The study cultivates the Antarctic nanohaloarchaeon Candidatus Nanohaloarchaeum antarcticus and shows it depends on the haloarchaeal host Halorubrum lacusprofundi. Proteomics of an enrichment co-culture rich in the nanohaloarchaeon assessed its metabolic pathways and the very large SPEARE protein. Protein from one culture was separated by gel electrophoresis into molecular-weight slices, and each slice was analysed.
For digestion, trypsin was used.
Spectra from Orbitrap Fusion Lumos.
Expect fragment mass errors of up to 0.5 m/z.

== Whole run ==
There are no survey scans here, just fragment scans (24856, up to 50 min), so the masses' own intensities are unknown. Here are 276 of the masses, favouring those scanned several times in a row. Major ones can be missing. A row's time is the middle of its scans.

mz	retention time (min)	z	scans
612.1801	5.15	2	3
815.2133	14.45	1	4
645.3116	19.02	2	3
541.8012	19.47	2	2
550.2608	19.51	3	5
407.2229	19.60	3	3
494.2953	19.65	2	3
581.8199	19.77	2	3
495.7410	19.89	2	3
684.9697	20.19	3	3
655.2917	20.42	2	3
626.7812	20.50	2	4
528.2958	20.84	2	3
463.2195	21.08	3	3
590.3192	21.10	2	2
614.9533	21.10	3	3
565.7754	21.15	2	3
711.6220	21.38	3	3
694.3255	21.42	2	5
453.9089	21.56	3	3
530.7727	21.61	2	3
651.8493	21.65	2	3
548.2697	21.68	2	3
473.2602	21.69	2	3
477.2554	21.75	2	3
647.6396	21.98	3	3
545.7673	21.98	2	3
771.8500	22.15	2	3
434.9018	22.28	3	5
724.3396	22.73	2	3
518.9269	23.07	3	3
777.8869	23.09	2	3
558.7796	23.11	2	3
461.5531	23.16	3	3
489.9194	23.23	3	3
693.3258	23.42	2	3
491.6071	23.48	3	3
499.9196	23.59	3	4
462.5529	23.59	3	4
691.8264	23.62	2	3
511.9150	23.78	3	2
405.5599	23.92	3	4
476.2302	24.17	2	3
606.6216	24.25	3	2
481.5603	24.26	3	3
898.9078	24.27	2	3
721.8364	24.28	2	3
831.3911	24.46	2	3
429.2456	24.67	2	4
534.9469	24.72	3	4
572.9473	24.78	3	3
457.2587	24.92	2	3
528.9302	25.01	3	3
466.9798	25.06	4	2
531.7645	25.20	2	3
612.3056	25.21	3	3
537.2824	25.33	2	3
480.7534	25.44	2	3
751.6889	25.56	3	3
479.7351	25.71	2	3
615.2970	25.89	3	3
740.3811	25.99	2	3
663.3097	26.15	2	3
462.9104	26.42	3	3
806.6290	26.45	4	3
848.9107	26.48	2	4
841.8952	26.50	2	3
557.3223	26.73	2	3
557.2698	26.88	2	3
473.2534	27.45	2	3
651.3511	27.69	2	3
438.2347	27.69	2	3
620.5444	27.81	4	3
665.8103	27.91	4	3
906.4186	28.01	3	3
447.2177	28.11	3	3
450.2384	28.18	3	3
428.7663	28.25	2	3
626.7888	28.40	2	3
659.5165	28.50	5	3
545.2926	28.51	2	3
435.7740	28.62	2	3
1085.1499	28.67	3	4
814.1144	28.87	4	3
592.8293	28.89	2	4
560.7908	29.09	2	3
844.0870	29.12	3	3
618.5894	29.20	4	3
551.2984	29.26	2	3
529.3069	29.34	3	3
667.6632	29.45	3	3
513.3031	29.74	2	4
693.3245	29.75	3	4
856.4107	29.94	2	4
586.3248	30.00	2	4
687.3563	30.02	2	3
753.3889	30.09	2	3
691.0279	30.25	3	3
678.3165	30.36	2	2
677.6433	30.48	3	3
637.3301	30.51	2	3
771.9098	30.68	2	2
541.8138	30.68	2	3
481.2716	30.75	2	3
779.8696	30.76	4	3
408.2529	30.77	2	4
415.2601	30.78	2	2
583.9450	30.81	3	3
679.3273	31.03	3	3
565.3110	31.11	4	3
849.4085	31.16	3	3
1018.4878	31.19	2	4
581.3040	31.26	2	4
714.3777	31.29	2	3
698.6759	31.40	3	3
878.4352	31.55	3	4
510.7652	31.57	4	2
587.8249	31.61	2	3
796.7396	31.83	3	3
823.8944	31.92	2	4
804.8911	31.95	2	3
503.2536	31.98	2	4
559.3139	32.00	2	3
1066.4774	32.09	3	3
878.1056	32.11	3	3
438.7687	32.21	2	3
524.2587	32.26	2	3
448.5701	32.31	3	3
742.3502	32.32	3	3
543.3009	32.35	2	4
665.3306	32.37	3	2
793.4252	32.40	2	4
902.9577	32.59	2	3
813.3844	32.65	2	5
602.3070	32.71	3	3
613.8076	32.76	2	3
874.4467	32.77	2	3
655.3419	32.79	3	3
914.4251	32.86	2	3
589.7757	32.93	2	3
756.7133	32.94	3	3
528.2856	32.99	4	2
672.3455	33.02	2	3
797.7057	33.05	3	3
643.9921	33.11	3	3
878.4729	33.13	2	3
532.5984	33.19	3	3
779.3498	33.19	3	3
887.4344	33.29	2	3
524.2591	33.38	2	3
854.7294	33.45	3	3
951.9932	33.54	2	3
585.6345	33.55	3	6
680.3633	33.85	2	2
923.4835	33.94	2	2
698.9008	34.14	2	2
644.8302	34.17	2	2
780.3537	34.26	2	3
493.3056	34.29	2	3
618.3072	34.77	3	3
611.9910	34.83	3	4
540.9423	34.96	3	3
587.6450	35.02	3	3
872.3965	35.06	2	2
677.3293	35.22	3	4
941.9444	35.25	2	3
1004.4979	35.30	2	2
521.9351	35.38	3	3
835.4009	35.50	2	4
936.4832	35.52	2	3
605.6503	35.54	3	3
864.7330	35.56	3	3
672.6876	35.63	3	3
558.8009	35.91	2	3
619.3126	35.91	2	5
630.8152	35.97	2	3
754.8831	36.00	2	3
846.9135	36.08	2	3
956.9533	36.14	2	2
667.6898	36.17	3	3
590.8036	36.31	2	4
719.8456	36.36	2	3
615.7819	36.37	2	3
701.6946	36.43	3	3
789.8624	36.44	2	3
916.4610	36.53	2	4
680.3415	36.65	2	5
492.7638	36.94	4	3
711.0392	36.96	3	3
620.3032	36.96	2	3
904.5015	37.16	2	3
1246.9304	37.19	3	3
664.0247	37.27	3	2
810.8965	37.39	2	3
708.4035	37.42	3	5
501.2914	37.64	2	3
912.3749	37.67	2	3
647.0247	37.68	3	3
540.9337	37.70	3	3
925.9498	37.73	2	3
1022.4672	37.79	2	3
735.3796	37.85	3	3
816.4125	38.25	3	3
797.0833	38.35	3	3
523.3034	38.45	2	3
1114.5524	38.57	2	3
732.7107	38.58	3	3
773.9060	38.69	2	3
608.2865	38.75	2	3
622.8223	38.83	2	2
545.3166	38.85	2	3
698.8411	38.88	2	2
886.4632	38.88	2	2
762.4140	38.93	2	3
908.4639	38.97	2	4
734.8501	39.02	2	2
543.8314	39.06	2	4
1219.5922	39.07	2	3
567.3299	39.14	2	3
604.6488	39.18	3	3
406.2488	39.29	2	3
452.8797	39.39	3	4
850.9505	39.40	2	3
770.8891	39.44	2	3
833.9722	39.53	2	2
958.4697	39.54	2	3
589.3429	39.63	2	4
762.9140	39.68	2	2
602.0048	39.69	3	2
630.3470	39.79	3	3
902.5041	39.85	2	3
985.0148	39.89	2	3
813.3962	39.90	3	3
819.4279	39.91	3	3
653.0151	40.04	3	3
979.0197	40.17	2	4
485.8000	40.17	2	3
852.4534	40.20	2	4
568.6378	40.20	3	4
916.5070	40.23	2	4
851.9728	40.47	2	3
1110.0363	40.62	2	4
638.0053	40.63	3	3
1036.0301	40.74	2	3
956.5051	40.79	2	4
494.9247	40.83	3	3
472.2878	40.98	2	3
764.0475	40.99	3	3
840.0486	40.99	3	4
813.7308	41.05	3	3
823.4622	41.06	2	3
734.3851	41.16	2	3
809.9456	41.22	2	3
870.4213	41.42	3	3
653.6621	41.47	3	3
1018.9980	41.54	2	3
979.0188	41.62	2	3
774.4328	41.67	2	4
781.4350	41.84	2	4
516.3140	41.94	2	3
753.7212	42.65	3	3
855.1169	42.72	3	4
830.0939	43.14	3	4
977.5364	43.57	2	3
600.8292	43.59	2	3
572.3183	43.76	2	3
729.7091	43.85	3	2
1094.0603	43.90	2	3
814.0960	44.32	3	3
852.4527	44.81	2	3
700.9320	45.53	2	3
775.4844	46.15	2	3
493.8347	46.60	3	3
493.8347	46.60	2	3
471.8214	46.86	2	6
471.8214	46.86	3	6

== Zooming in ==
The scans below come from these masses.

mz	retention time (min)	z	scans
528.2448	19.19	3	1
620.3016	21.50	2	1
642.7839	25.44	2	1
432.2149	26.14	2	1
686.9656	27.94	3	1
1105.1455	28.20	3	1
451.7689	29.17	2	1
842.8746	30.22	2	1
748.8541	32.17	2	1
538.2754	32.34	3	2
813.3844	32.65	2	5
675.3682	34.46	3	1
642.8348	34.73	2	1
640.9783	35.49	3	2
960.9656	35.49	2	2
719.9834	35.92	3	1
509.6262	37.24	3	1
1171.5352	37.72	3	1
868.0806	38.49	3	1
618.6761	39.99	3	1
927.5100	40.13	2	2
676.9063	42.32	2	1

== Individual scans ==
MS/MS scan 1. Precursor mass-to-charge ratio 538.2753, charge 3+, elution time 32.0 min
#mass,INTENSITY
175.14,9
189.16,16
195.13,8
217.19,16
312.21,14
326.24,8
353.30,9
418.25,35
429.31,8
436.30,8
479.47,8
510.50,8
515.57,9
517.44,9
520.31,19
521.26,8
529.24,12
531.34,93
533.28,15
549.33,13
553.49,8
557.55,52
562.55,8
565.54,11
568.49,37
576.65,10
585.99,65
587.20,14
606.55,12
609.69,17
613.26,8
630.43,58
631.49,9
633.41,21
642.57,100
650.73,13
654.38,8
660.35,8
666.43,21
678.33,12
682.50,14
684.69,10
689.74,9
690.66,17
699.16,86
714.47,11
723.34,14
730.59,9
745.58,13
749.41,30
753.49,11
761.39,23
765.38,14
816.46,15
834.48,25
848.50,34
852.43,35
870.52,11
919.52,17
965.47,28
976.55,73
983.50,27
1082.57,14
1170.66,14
Potential peptides:
1) DTIIGHGASMVLNER - very strong, 99%
Fragment annotation:
- 175.14: y1
- 189.16: a2
- 217.19: b2
- 312.21: b3-H2O
- 418.25: y3
- 531.34: y4
- 557.55: y10^2+
- 585.99: y11^2+
- 630.43: y5
- 631.49: y5 M+1
- 633.41: y12-H2O^2+
- 642.57: y12^2+
- 699.16: y13^2+
- 749.41: y14^2+
- 761.39: y6
- 765.38: b8
- 834.48: b9-H2O
- 848.50: y7
- 852.43: b9
- 919.52: y8
- 965.47: b10-H2O
- 976.55: y9
- 983.50: b10
- 1082.57: b11
- 1170.66: y11

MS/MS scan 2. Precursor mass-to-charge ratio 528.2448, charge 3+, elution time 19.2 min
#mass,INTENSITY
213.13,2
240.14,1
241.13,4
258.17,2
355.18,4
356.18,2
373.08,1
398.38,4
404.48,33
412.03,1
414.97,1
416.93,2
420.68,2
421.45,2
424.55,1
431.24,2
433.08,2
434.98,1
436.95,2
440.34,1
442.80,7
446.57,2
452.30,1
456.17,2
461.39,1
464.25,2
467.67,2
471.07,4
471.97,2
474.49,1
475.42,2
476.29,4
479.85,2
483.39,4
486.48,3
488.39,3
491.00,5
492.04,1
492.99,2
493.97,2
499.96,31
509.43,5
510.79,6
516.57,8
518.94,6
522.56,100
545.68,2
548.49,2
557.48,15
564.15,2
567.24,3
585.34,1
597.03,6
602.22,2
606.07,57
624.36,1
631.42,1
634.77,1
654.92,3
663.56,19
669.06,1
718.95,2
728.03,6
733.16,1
Potential peptides:
1) QEDPDGTVREHGSR - very strong, 99%
Fragment annotation:
- 355.18: b3-H2O
- 404.48: y11^3+
- 420.68: y7^2+
- 456.17: y4
- 499.96: y9^2+ or b9^2+
- 522.56: parent-H2O^3+
- 557.48: y10^2+
- 606.07: y11^2+
- 663.56: y12^2+
- 728.03: y13^2+

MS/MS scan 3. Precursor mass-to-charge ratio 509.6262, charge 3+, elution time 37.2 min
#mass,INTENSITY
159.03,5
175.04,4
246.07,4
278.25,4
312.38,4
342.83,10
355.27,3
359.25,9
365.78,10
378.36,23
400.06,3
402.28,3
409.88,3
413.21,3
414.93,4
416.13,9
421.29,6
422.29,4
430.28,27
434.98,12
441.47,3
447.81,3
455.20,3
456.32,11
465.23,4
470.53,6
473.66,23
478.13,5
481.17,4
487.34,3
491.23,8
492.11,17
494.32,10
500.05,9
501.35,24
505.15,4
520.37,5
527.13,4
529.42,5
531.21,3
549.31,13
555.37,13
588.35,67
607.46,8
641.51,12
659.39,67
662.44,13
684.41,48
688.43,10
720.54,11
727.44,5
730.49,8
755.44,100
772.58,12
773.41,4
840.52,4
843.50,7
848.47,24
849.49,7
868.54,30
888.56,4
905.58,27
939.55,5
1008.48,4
Potential peptides:
1) RLDAVEALASAALAR - very strong, 99%
Fragment annotation:
- 278.25: b5^2+
- 342.83: b6^2+
- 359.25: y3
- 378.36: b7^2+
- 430.28: y4
- 434.98: b8^2+
- 456.32: b4
- 470.53: b9^2+
- 501.35: y5
- 549.31: b11^2+
- 555.37: b5
- 588.35: y6
- 641.51: b13^2+
- 659.39: y7
- 684.41: b6
- 755.44: b7
- 772.58: y8
- 773.41: y8 M+1
- 843.50: y9
- 868.54: b8
- 939.55: b9

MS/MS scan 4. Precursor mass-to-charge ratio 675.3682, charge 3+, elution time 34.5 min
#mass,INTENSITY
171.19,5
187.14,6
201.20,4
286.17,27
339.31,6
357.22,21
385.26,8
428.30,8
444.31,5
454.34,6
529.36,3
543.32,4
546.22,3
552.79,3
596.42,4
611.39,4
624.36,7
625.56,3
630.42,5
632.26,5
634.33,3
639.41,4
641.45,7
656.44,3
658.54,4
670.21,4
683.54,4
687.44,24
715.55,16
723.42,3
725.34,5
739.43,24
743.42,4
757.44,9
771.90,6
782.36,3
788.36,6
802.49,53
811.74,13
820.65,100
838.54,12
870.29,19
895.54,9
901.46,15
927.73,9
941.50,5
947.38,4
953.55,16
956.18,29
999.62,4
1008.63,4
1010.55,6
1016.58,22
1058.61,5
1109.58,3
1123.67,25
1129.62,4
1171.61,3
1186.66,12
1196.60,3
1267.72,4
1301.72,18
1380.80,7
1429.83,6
Potential peptides:
1) IGDVPLKDGIDVDGGEALLK - very strong, 99%
Fragment annotation:
- 171.19: b2
- 187.14: y3^2+
- 286.17: b3
- 357.22: a4
- 385.26: b4
- 444.31: y4
- 454.34: a5
- 630.42: y6
- 687.44: y7
- 715.55: y14^2+
- 723.42: b7
- 771.90: y15^2+
- 802.49: y8
- 811.74: y16-H2O^2+
- 820.65: y16^2+
- 838.54: b8
- 870.29: y17^2+
- 895.54: b9
- 901.46: y9
- 927.73: y18^2+
- 956.18: y19^2+
- 1008.63: b10
- 1016.58: y10
- 1123.67: b11
- 1129.62: y11
- 1186.66: y12
- 1301.72: y13
- 1429.83: y14

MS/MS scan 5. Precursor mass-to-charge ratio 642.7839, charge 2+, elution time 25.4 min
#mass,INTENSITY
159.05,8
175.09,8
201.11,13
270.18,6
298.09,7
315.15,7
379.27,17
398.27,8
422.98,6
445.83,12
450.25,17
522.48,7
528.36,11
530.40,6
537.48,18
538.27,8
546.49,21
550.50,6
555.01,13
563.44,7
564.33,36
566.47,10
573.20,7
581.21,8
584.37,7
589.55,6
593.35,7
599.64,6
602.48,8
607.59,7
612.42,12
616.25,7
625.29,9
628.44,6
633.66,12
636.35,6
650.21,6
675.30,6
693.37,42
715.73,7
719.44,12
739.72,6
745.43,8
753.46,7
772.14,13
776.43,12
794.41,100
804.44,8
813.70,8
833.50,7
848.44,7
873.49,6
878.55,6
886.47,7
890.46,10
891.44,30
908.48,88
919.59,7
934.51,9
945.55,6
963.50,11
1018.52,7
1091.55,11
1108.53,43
Potential peptides: not identified

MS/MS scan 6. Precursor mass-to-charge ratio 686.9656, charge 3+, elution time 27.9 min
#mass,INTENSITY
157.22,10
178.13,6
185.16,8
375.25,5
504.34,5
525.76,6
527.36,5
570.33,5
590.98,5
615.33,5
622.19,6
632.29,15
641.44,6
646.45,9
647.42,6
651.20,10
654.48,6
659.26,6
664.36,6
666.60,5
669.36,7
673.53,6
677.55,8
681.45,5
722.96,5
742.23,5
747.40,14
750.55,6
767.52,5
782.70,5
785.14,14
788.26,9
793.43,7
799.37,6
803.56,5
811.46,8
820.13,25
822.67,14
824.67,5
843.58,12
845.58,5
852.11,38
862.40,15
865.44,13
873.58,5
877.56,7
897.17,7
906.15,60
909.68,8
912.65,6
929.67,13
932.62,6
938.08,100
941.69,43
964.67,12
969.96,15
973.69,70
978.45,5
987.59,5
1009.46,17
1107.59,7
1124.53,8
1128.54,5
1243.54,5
Potential peptides:
1) LAGDQRFM(ox)DFDDQEAER - very strong, 99%
Fragment annotation:
- 157.22: a2
- 185.16: b2
- 375.25: y3
- 504.34: y4
- 615.33: y5-NH3
- 632.29: y5
- 641.44: b6
- 747.40: y6
- 788.26: y12^2+ or b7
- 852.11: y13^2+
- 862.40: y7
- 938.08: y15^2+
- 964.67: y16-H2O^2+
- 973.69: y16^2+
- 1009.46: y8
- 1124.53: y9

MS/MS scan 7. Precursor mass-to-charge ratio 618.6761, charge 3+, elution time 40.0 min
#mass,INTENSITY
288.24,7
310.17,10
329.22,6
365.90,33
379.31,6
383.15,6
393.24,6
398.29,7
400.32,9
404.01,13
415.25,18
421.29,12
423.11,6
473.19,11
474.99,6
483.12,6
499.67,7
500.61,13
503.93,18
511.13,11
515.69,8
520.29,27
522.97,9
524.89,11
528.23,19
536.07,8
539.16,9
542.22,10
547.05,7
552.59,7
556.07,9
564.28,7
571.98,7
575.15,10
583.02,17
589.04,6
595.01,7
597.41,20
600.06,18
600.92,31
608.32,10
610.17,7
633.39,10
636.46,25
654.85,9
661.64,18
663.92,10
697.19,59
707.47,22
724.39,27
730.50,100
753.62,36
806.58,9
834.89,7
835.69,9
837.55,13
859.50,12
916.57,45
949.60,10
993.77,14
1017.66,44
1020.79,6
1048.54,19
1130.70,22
Potential peptides:
1) DNQGIPVITGEPIVVFR - very strong, 99%
Fragment annotation:
- 365.90: y6^2+
- 415.25: b4
- 421.29: y3
- 520.29: y4
- 528.23: b5
- 608.32: b6-NH3
- 633.39: y5
- 663.92: y12^2+
- 724.39: b7
- 730.50: y6
- 837.55: b8
- 859.50: y7
- 916.57: y8
- 1017.66: y9
- 1130.70: y10

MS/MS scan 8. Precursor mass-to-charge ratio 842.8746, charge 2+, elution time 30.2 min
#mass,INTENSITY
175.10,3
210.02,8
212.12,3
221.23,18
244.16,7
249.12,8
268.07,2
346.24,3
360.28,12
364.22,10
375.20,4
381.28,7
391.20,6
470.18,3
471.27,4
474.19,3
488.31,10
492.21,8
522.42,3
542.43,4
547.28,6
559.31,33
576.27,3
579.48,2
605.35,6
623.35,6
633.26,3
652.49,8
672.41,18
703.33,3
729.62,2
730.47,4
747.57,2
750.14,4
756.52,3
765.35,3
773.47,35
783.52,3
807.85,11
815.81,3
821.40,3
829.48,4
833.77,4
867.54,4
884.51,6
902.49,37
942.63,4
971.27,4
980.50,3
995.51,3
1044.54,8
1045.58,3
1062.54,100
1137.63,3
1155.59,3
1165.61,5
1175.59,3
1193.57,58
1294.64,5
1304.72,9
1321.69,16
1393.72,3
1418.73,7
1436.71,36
Potential peptides:
1) TFDQMC(cam)ETIAQGGAR - very strong, 99%
Fragment annotation:
- 175.10: y1
- 221.23: a2
- 249.12: b2
- 346.24: b3-H2O
- 360.28: y4
- 364.22: b3
- 471.27: y5-NH3
- 474.19: b4-H2O
- 488.31: y5
- 492.21: b4
- 559.31: y6
- 605.35: b5-H2O
- 623.35: b5
- 672.41: y7
- 756.52: y8-NH3
- 765.35: b6-H2O
- 773.47: y8
- 884.51: y9-H2O
- 902.49: y9
- 995.51: b8-H2O
- 1044.54: y10-H2O
- 1062.54: y10
- 1175.59: y11-H2O
- 1193.57: y11
- 1304.72: y12-NH3
- 1321.69: y12
- 1418.73: y13-H2O
- 1436.71: y13

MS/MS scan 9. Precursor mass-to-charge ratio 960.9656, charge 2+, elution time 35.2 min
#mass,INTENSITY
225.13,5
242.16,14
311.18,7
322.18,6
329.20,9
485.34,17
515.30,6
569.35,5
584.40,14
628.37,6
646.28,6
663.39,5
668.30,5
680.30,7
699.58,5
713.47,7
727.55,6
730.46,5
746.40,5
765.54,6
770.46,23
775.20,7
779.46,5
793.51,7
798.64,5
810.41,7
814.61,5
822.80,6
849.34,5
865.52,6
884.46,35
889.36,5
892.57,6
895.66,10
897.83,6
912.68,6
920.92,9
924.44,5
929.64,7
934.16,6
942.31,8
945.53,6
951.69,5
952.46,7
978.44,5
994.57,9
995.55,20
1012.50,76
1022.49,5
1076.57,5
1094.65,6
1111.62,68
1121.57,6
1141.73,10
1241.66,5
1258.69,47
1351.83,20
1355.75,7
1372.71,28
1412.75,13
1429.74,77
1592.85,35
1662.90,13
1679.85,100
Potential peptides:
1) LQSYGNFVQNGEVYFR - very strong, 99%
Fragment annotation:
- 225.13: b2-NH3
- 242.16: b2
- 311.18: b3-H2O
- 322.18: y2
- 329.20: b3
- 485.34: y3
- 584.40: y4
- 646.28: b6-NH3
- 663.39: b6
- 713.47: y5
- 770.46: y6
- 793.51: b7-NH3
- 810.41: b7
- 884.46: y7
- 892.57: b8-NH3
- 895.66: y15-H2O^2+
- 994.57: y8-H2O
- 995.55: y8-NH3
- 1012.50: y8
- 1094.65: y9-NH3
- 1111.62: y9
- 1241.66: y10-NH3
- 1258.69: y10
- 1355.75: y11-NH3
- 1372.71: y11
- 1412.75: y12-NH3
- 1429.74: y12
- 1592.85: y13
- 1662.90: y14-NH3
- 1679.85: y14

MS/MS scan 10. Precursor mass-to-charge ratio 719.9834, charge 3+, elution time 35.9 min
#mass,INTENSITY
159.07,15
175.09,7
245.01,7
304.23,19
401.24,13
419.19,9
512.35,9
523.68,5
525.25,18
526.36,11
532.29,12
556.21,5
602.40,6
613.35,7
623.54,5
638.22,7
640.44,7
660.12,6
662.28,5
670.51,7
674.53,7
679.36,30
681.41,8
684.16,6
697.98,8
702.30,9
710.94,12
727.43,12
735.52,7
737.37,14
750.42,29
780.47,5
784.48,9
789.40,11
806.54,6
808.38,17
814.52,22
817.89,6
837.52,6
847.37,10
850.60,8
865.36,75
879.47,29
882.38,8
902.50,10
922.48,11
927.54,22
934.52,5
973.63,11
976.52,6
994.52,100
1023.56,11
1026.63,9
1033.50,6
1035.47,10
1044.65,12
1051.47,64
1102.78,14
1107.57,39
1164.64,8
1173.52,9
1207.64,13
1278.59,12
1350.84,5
Potential peptides:
1) HEEEPDAGWIDEAFIDER - very strong, 99%
Fragment annotation:
- 159.07: imm(W)
- 175.09: y1
- 304.23: y2
- 401.24: y3-H2O
- 419.19: y3
- 525.25: b4
- 532.29: y4
- 640.44: b11^2+
- 662.28: y5-NH3
- 679.36: y5
- 737.37: b6
- 750.42: y6
- 808.38: b7
- 847.37: b8-H2O
- 865.36: b8
- 879.47: y7
- 976.52: y8-H2O
- 994.52: y8
- 1033.50: b9-H2O
- 1051.47: b9
- 1107.57: y9
- 1164.64: b10

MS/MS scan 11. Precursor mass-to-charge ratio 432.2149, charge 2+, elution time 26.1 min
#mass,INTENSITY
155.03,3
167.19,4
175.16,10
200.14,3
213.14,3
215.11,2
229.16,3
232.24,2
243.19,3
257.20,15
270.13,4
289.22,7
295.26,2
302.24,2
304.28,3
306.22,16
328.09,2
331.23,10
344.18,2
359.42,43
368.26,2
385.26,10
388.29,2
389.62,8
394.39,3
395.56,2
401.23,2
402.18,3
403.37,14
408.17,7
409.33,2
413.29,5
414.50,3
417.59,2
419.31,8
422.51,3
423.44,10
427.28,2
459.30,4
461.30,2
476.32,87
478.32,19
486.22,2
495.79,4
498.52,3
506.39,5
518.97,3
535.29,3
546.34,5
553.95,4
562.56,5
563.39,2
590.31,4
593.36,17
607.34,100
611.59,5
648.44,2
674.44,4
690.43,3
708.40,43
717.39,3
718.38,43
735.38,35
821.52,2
Potential peptides:
1) GAQMAVMR - very strong, 99%
Fragment annotation:
- 175.16: y1
- 229.16: a3
- 257.20: b3
- 289.22: y2-NH3
- 306.22: y2
- 423.44: parent-H2O^2+
- 476.32: y4
- 590.31: y5-NH3
- 607.34: y5
- 718.38: y6-NH3
- 735.38: y6

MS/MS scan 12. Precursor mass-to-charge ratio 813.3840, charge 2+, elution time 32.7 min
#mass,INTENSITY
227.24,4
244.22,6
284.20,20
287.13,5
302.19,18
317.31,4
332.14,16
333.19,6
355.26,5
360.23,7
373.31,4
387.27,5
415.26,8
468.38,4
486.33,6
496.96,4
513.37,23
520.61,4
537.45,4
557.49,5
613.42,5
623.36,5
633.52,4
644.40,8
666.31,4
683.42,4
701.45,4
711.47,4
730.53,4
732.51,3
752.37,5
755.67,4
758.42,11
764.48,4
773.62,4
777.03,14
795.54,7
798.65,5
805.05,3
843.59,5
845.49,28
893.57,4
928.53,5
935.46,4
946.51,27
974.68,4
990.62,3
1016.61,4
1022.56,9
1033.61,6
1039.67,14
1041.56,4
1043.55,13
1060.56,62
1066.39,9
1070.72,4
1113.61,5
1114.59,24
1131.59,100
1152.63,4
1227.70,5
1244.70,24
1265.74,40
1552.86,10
Potential peptides: unassigned

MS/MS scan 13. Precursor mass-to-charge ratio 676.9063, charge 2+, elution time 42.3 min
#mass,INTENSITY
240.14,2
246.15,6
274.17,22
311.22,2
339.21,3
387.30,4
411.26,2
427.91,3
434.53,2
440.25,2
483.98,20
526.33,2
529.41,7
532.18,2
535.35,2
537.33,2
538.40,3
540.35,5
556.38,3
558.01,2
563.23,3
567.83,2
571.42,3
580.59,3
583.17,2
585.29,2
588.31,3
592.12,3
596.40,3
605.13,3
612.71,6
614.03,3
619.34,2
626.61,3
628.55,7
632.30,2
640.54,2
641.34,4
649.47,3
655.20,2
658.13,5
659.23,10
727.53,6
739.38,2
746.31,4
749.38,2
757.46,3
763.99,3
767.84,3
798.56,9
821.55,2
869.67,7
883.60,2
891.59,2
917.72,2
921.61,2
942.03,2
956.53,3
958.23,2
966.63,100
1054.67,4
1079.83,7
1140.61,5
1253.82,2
Potential peptides:
1) SWIPAAVVGLALR - very strong, 99%
Fragment annotation:
- 246.15: a2
- 274.17: b2
- 387.30: b3
- 483.98: y10^2+
- 529.41: y5
- 537.33: b5-H2O
- 628.55: y6
- 727.53: y7
- 798.56: y8
- 869.67: y9
- 966.63: y10
- 1079.83: y11

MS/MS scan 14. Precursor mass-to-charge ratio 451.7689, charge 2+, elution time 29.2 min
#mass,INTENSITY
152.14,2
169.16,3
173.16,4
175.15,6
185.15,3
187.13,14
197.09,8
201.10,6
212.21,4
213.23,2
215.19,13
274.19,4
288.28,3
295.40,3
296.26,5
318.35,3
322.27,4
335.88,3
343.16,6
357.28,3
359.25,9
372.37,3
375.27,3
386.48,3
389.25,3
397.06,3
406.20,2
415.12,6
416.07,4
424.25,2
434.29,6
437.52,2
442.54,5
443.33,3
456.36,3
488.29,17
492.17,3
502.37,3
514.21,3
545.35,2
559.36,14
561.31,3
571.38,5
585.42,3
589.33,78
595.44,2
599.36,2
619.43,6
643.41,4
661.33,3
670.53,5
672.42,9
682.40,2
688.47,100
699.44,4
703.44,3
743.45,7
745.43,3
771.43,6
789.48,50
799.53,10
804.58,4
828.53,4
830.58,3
Potential peptides:
1) LTVTEALR - very strong, 99%
Fragment annotation:
- 175.15: y1
- 187.13: a2
- 197.09: b2-H2O
- 215.19: b2
- 288.28: y2
- 296.26: b3-H2O
- 359.25: y3
- 488.29: y4
- 571.38: y5-H2O
- 589.33: y5
- 688.47: y6
- 771.43: y7-H2O
- 789.48: y7

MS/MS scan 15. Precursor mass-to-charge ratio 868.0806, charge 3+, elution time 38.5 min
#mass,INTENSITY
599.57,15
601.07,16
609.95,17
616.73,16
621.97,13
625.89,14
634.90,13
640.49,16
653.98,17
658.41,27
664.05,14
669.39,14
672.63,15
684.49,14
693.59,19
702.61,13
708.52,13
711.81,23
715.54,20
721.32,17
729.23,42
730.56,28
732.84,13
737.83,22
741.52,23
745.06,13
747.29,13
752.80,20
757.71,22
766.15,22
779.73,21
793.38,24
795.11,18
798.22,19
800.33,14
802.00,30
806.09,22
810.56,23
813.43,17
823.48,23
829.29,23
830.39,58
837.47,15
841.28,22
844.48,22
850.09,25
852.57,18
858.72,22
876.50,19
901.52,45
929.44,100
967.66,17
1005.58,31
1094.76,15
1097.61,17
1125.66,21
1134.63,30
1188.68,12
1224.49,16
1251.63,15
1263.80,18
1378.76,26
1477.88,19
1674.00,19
Potential peptides:
1) RDDADAEGVPVVDEEEFAGLLAER - strong, 90%
Fragment annotation:
- 658.41: y6
- 830.39: b8
- 837.47: y15^2+
- 876.50: y8
- 929.44: b9
- 1005.58: y9
- 1125.66: b11
- 1134.63: y10
- 1263.80: y11
- 1378.76: y12
- 1477.88: y13
- 1674.00: y15

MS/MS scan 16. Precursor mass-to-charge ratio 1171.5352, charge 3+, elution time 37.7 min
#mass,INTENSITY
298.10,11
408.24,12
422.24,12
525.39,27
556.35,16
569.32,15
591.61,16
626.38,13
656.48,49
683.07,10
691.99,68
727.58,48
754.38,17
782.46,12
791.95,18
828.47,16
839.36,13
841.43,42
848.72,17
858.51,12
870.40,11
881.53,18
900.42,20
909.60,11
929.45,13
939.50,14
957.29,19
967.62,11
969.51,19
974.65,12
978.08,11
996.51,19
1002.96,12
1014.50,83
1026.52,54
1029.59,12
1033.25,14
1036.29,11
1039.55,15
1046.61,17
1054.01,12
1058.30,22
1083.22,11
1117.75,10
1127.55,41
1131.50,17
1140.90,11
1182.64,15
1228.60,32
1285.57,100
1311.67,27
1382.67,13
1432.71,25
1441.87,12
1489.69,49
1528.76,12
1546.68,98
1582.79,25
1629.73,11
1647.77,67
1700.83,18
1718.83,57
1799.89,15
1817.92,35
Potential peptides:
1) NPTLVTDSADPAEAAEIVATGGFGTTGQSC(cam)TAC(cam)SR - very strong, 98%
Fragment annotation:
- 408.24: b4-H2O
- 422.24: y3
- 525.39: b5
- 556.35: b11^2+
- 626.38: b6
- 691.99: b14^2+
- 727.58: b15^2+
- 754.38: y6
- 791.95: b16^2+
- 828.47: b8
- 841.43: y7
- 848.72: b17^2+
- 881.53: b9-H2O
- 909.60: y18^2+
- 969.51: y8
- 996.51: b10-H2O
- 1014.50: b10
- 1026.52: y9
- 1127.55: y10
- 1182.64: b12
- 1228.60: y11
- 1285.57: y12
- 1311.67: b13
- 1382.67: b14
- 1432.71: y13
- 1489.69: y14
- 1528.76: y15-H2O
- 1546.68: y15
- 1582.79: b16
- 1629.73: y16-H2O
- 1647.77: y16
- 1700.83: y17-H2O
- 1718.83: y17
- 1799.89: y18-H2O
- 1817.92: y18

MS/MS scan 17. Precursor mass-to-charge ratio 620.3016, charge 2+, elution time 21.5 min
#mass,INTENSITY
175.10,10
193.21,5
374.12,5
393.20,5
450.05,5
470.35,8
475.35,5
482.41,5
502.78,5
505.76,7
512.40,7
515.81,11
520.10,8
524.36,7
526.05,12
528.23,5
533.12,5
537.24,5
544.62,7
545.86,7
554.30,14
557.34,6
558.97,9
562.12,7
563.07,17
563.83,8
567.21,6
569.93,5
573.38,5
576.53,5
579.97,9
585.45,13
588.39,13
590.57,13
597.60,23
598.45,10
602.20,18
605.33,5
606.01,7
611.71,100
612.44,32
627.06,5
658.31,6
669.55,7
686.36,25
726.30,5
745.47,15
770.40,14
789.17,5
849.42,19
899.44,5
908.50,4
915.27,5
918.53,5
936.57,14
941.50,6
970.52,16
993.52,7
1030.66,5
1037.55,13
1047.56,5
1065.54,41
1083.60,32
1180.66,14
Potential peptides:
1) RLAESEYSER - very strong, 99%
Fragment annotation:
- 175.10: y1
- 374.12: y3-NH3
- 470.35: b4
- 537.24: y4-NH3
- 554.30: y4
- 557.34: b5
- 611.71: parent-H2O^2+
- 686.36: b6
- 770.40: y6
- 849.42: b7
- 899.44: y7
- 908.50: a8
- 918.53: b8-H2O
- 936.57: b8
- 970.52: y8
- 1037.55: a9
- 1047.56: b9-H2O
- 1065.54: b9
- 1083.60: y9

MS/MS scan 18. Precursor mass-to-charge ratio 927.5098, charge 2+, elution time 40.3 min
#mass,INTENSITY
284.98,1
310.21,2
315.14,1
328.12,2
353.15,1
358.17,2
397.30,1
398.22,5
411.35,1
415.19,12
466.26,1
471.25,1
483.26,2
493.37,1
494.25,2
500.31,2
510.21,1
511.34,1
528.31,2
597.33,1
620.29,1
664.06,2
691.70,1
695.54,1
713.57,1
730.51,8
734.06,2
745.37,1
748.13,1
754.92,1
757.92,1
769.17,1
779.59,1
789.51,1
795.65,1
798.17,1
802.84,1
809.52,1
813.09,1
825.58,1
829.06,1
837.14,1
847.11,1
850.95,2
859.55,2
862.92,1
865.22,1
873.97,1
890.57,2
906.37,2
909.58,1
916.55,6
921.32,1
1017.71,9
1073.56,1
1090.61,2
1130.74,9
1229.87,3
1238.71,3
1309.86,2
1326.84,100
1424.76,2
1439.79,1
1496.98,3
The same neutral mass as scan 7, at another charge and at about the same time. Shared peaks include scan 7's b4, b5, y6, y7, y8, y9, y10 and y12^2+.
Potential peptides:
1) DNQGIPVITGEPIVVFR - very strong, 99%
Fragment annotation:
- 358.17: b3
- 398.22: b4-NH3
- 415.19: b4
- 500.31: a5
- 528.31: b5
- 664.06: y12^2+
- 730.51: y6
- 859.55: y7
- 916.55: y8
- 1017.71: y9
- 1130.74: y10
- 1229.87: y11
- 1309.86: y12-NH3
- 1326.84: y12
- 1496.98: y14

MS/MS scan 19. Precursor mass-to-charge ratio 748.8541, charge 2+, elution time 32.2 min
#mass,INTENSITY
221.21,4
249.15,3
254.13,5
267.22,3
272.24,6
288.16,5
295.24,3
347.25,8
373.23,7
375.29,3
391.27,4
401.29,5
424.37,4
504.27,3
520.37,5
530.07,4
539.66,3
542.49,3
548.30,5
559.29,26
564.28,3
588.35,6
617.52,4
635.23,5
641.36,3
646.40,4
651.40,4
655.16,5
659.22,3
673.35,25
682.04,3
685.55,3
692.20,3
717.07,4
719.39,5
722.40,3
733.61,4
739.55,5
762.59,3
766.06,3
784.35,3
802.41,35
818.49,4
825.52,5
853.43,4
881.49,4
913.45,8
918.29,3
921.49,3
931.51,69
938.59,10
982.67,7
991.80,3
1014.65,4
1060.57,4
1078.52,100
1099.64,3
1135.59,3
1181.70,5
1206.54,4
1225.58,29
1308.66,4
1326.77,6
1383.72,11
Potential peptides:
1) LGTFFEENPDTAR - very strong, 99%
Fragment annotation:
- 254.13: b3-H2O
- 272.24: b3
- 347.25: y3
- 391.27: a4
- 401.29: b4-H2O
- 548.30: b5-H2O
- 559.29: y5
- 673.35: y6
- 784.35: y7-H2O
- 802.41: y7
- 913.45: y8-H2O
- 921.49: b8-NH3
- 931.51: y8
- 938.59: b8
- 1060.57: y9-H2O
- 1078.52: y9
- 1225.58: y10
- 1308.66: y11-H2O
- 1326.77: y11
- 1383.72: y12

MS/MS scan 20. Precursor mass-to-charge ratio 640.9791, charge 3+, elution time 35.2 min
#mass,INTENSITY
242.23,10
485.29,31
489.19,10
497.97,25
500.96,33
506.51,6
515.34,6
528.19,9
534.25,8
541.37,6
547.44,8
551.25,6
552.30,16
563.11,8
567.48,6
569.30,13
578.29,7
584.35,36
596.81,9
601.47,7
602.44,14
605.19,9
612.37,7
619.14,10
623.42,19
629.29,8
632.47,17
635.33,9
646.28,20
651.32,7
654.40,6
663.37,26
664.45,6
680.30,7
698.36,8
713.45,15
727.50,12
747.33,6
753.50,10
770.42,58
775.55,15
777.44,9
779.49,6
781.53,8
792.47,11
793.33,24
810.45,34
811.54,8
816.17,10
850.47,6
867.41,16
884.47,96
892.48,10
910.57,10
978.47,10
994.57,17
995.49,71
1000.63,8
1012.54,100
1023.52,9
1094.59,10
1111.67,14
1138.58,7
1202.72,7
Same neutral mass as scan 9, at another charge and at about the same time. The peaks in common include scan 9's b7, y3, y4, y5, y6, y7, y8 and y9.
Potential peptides:
1) LQSYGNFVQNGEVYFR - very strong, 99%
Fragment annotation:
- 242.23: b2
- 485.29: y3
- 497.97: y8-H2O^2+
- 547.44: y9-H2O^2+
- 584.35: y4
- 605.19: b11^2+
- 646.28: b6-NH3
- 663.37: b6
- 664.45: b6 M+1
- 713.45: y5
- 753.50: y6-NH3
- 770.42: y6
- 792.47: b7-H2O
- 793.33: b7-NH3
- 810.45: b7
- 811.54: b7 M+1
- 867.41: y7-NH3
- 884.47: y7
- 892.48: b8-NH3
- 994.57: y8-H2O
- 995.49: y8-NH3
- 1012.54: y8
- 1094.59: y9-NH3
- 1111.67: y9

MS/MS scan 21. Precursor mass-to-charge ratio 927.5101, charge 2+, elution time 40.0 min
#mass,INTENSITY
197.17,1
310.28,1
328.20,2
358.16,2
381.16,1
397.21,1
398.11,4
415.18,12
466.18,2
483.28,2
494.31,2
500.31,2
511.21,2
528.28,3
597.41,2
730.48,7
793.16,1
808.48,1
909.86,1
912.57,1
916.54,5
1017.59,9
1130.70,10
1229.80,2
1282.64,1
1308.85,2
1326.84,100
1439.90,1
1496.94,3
Same precursor as scan 18 and at about the same time. Shared peaks include scan 18's b4, b5, y6, y8, y9, y10, y12 and y14.
Potential peptides:
1) DNQGIPVITGEPIVVFR - very strong, 99%
Fragment annotation:
- 358.16: b3
- 397.21: b4-H2O
- 398.11: b4-NH3
- 415.18: b4
- 500.31: a5
- 511.21: b5-NH3
- 528.28: b5
- 730.48: y6
- 916.54: y8
- 1017.59: y9
- 1130.70: y10
- 1326.84: y12
- 1496.94: y14

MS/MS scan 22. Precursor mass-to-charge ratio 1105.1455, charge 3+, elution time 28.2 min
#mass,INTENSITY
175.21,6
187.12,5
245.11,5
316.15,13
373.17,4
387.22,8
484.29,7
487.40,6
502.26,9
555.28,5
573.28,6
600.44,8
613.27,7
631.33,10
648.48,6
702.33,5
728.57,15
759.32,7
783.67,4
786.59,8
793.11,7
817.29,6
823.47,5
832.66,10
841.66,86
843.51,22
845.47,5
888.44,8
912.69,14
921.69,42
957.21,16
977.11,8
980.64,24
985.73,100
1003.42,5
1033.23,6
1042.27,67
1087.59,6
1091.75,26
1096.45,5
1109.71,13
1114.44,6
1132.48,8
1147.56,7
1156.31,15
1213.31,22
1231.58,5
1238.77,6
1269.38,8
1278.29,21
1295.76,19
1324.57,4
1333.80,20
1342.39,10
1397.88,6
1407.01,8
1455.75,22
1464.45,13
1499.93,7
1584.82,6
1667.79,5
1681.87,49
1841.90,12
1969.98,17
Potential peptides:
1) ADEADEQEDEVIGAC(cam)PEC(cam)GEEHGGELAIKR - very strong, 99%
Fragment annotation:
- 175.21: y1
- 187.12: b2
- 316.15: b3
- 387.22: b4
- 484.29: b5-H2O
- 487.40: y4
- 502.26: b5
- 600.44: y5
- 613.27: b6-H2O
- 631.33: b6
- 648.48: y12^2+
- 728.57: y13^2+
- 759.32: b7
- 786.59: y7
- 793.11: y14^2+
- 832.66: y15-H2O^2+
- 841.66: y15^2+
- 843.51: y8
- 888.44: b8
- 912.69: y16-H2O^2+
- 921.69: y16^2+
- 957.21: y17^2+
- 980.64: y9
- 985.73: y18^2+
- 1003.42: b9
- 1033.23: y19-H2O^2+
- 1042.27: y19^2+
- 1091.75: y20^2+
- 1109.71: y10
- 1114.44: b10-H2O
- 1132.48: b10
- 1156.31: y21^2+
- 1231.58: b11
- 1238.77: y11
- 1269.38: y23-H2O^2+
- 1278.29: y23^2+
- 1295.76: y12
- 1342.39: y24^2+
- 1397.88: y25-H2O^2+
- 1407.01: y25^2+
- 1455.75: y13
- 1464.45: y26^2+
- 1499.93: y27^2+
- 1584.82: y14
- 1681.87: y15
- 1841.90: y16
- 1969.98: y18

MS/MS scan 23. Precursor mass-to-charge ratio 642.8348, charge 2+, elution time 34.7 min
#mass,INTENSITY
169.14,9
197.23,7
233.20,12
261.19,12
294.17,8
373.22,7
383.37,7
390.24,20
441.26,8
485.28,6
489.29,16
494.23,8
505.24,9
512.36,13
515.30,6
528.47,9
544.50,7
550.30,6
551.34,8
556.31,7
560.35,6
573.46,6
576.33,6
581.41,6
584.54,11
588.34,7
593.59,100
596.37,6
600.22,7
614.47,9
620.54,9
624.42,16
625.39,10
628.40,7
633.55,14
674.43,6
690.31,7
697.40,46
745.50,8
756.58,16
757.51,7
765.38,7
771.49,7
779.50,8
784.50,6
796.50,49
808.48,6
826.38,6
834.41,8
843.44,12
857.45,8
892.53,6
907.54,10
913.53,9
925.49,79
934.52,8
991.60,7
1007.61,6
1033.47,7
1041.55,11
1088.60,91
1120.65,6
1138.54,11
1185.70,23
Potential peptides:
1) VPYEVGQAFFK - very strong, 99%
Fragment annotation:
- 169.14: a2
- 197.23: b2
- 294.17: y2
- 441.26: y3
- 489.29: b4
- 512.36: y4
- 560.35: a5
- 584.54: y10-H2O^2+
- 588.34: b5
- 593.59: y10^2+
- 697.40: y6
- 745.50: a7
- 779.50: y7-NH3
- 796.50: y7
- 826.38: b8-H2O
- 907.54: y8-H2O
- 925.49: y8
- 991.60: b9
- 1088.60: y9
- 1120.65: b10-H2O
- 1138.54: b10
- 1185.70: y10

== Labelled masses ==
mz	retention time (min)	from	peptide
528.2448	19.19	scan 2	QEDPDGTVREHGSR
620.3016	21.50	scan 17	RLAESEYSER
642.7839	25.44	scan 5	unassigned
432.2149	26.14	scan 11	GAQMAVMR
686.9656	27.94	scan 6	LAGDQRFM(ox)DFDDQEAER
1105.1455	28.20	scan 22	ADEADEQEDEVIGAC(cam)PEC(cam)GEEHGGELAIKR
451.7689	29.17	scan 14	LTVTEALR
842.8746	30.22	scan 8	TFDQMC(cam)ETIAQGGAR
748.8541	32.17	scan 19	LGTFFEENPDTAR
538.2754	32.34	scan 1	DTIIGHGASMVLNER
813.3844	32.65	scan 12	unassigned
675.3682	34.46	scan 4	IGDVPLKDGIDVDGGEALLK
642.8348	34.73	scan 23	VPYEVGQAFFK
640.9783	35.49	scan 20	LQSYGNFVQNGEVYFR
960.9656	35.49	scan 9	LQSYGNFVQNGEVYFR
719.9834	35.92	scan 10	HEEEPDAGWIDEAFIDER
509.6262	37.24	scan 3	RLDAVEALASAALAR
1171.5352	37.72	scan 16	NPTLVTDSADPAEAAEIVATGGFGTTGQSC(cam)TAC(cam)SR
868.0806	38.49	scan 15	RDDADAEGVPVVDEEEFAGLLAER
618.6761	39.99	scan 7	DNQGIPVITGEPIVVFR
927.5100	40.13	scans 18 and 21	DNQGIPVITGEPIVVFR
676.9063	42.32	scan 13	SWIPAAVVGLALR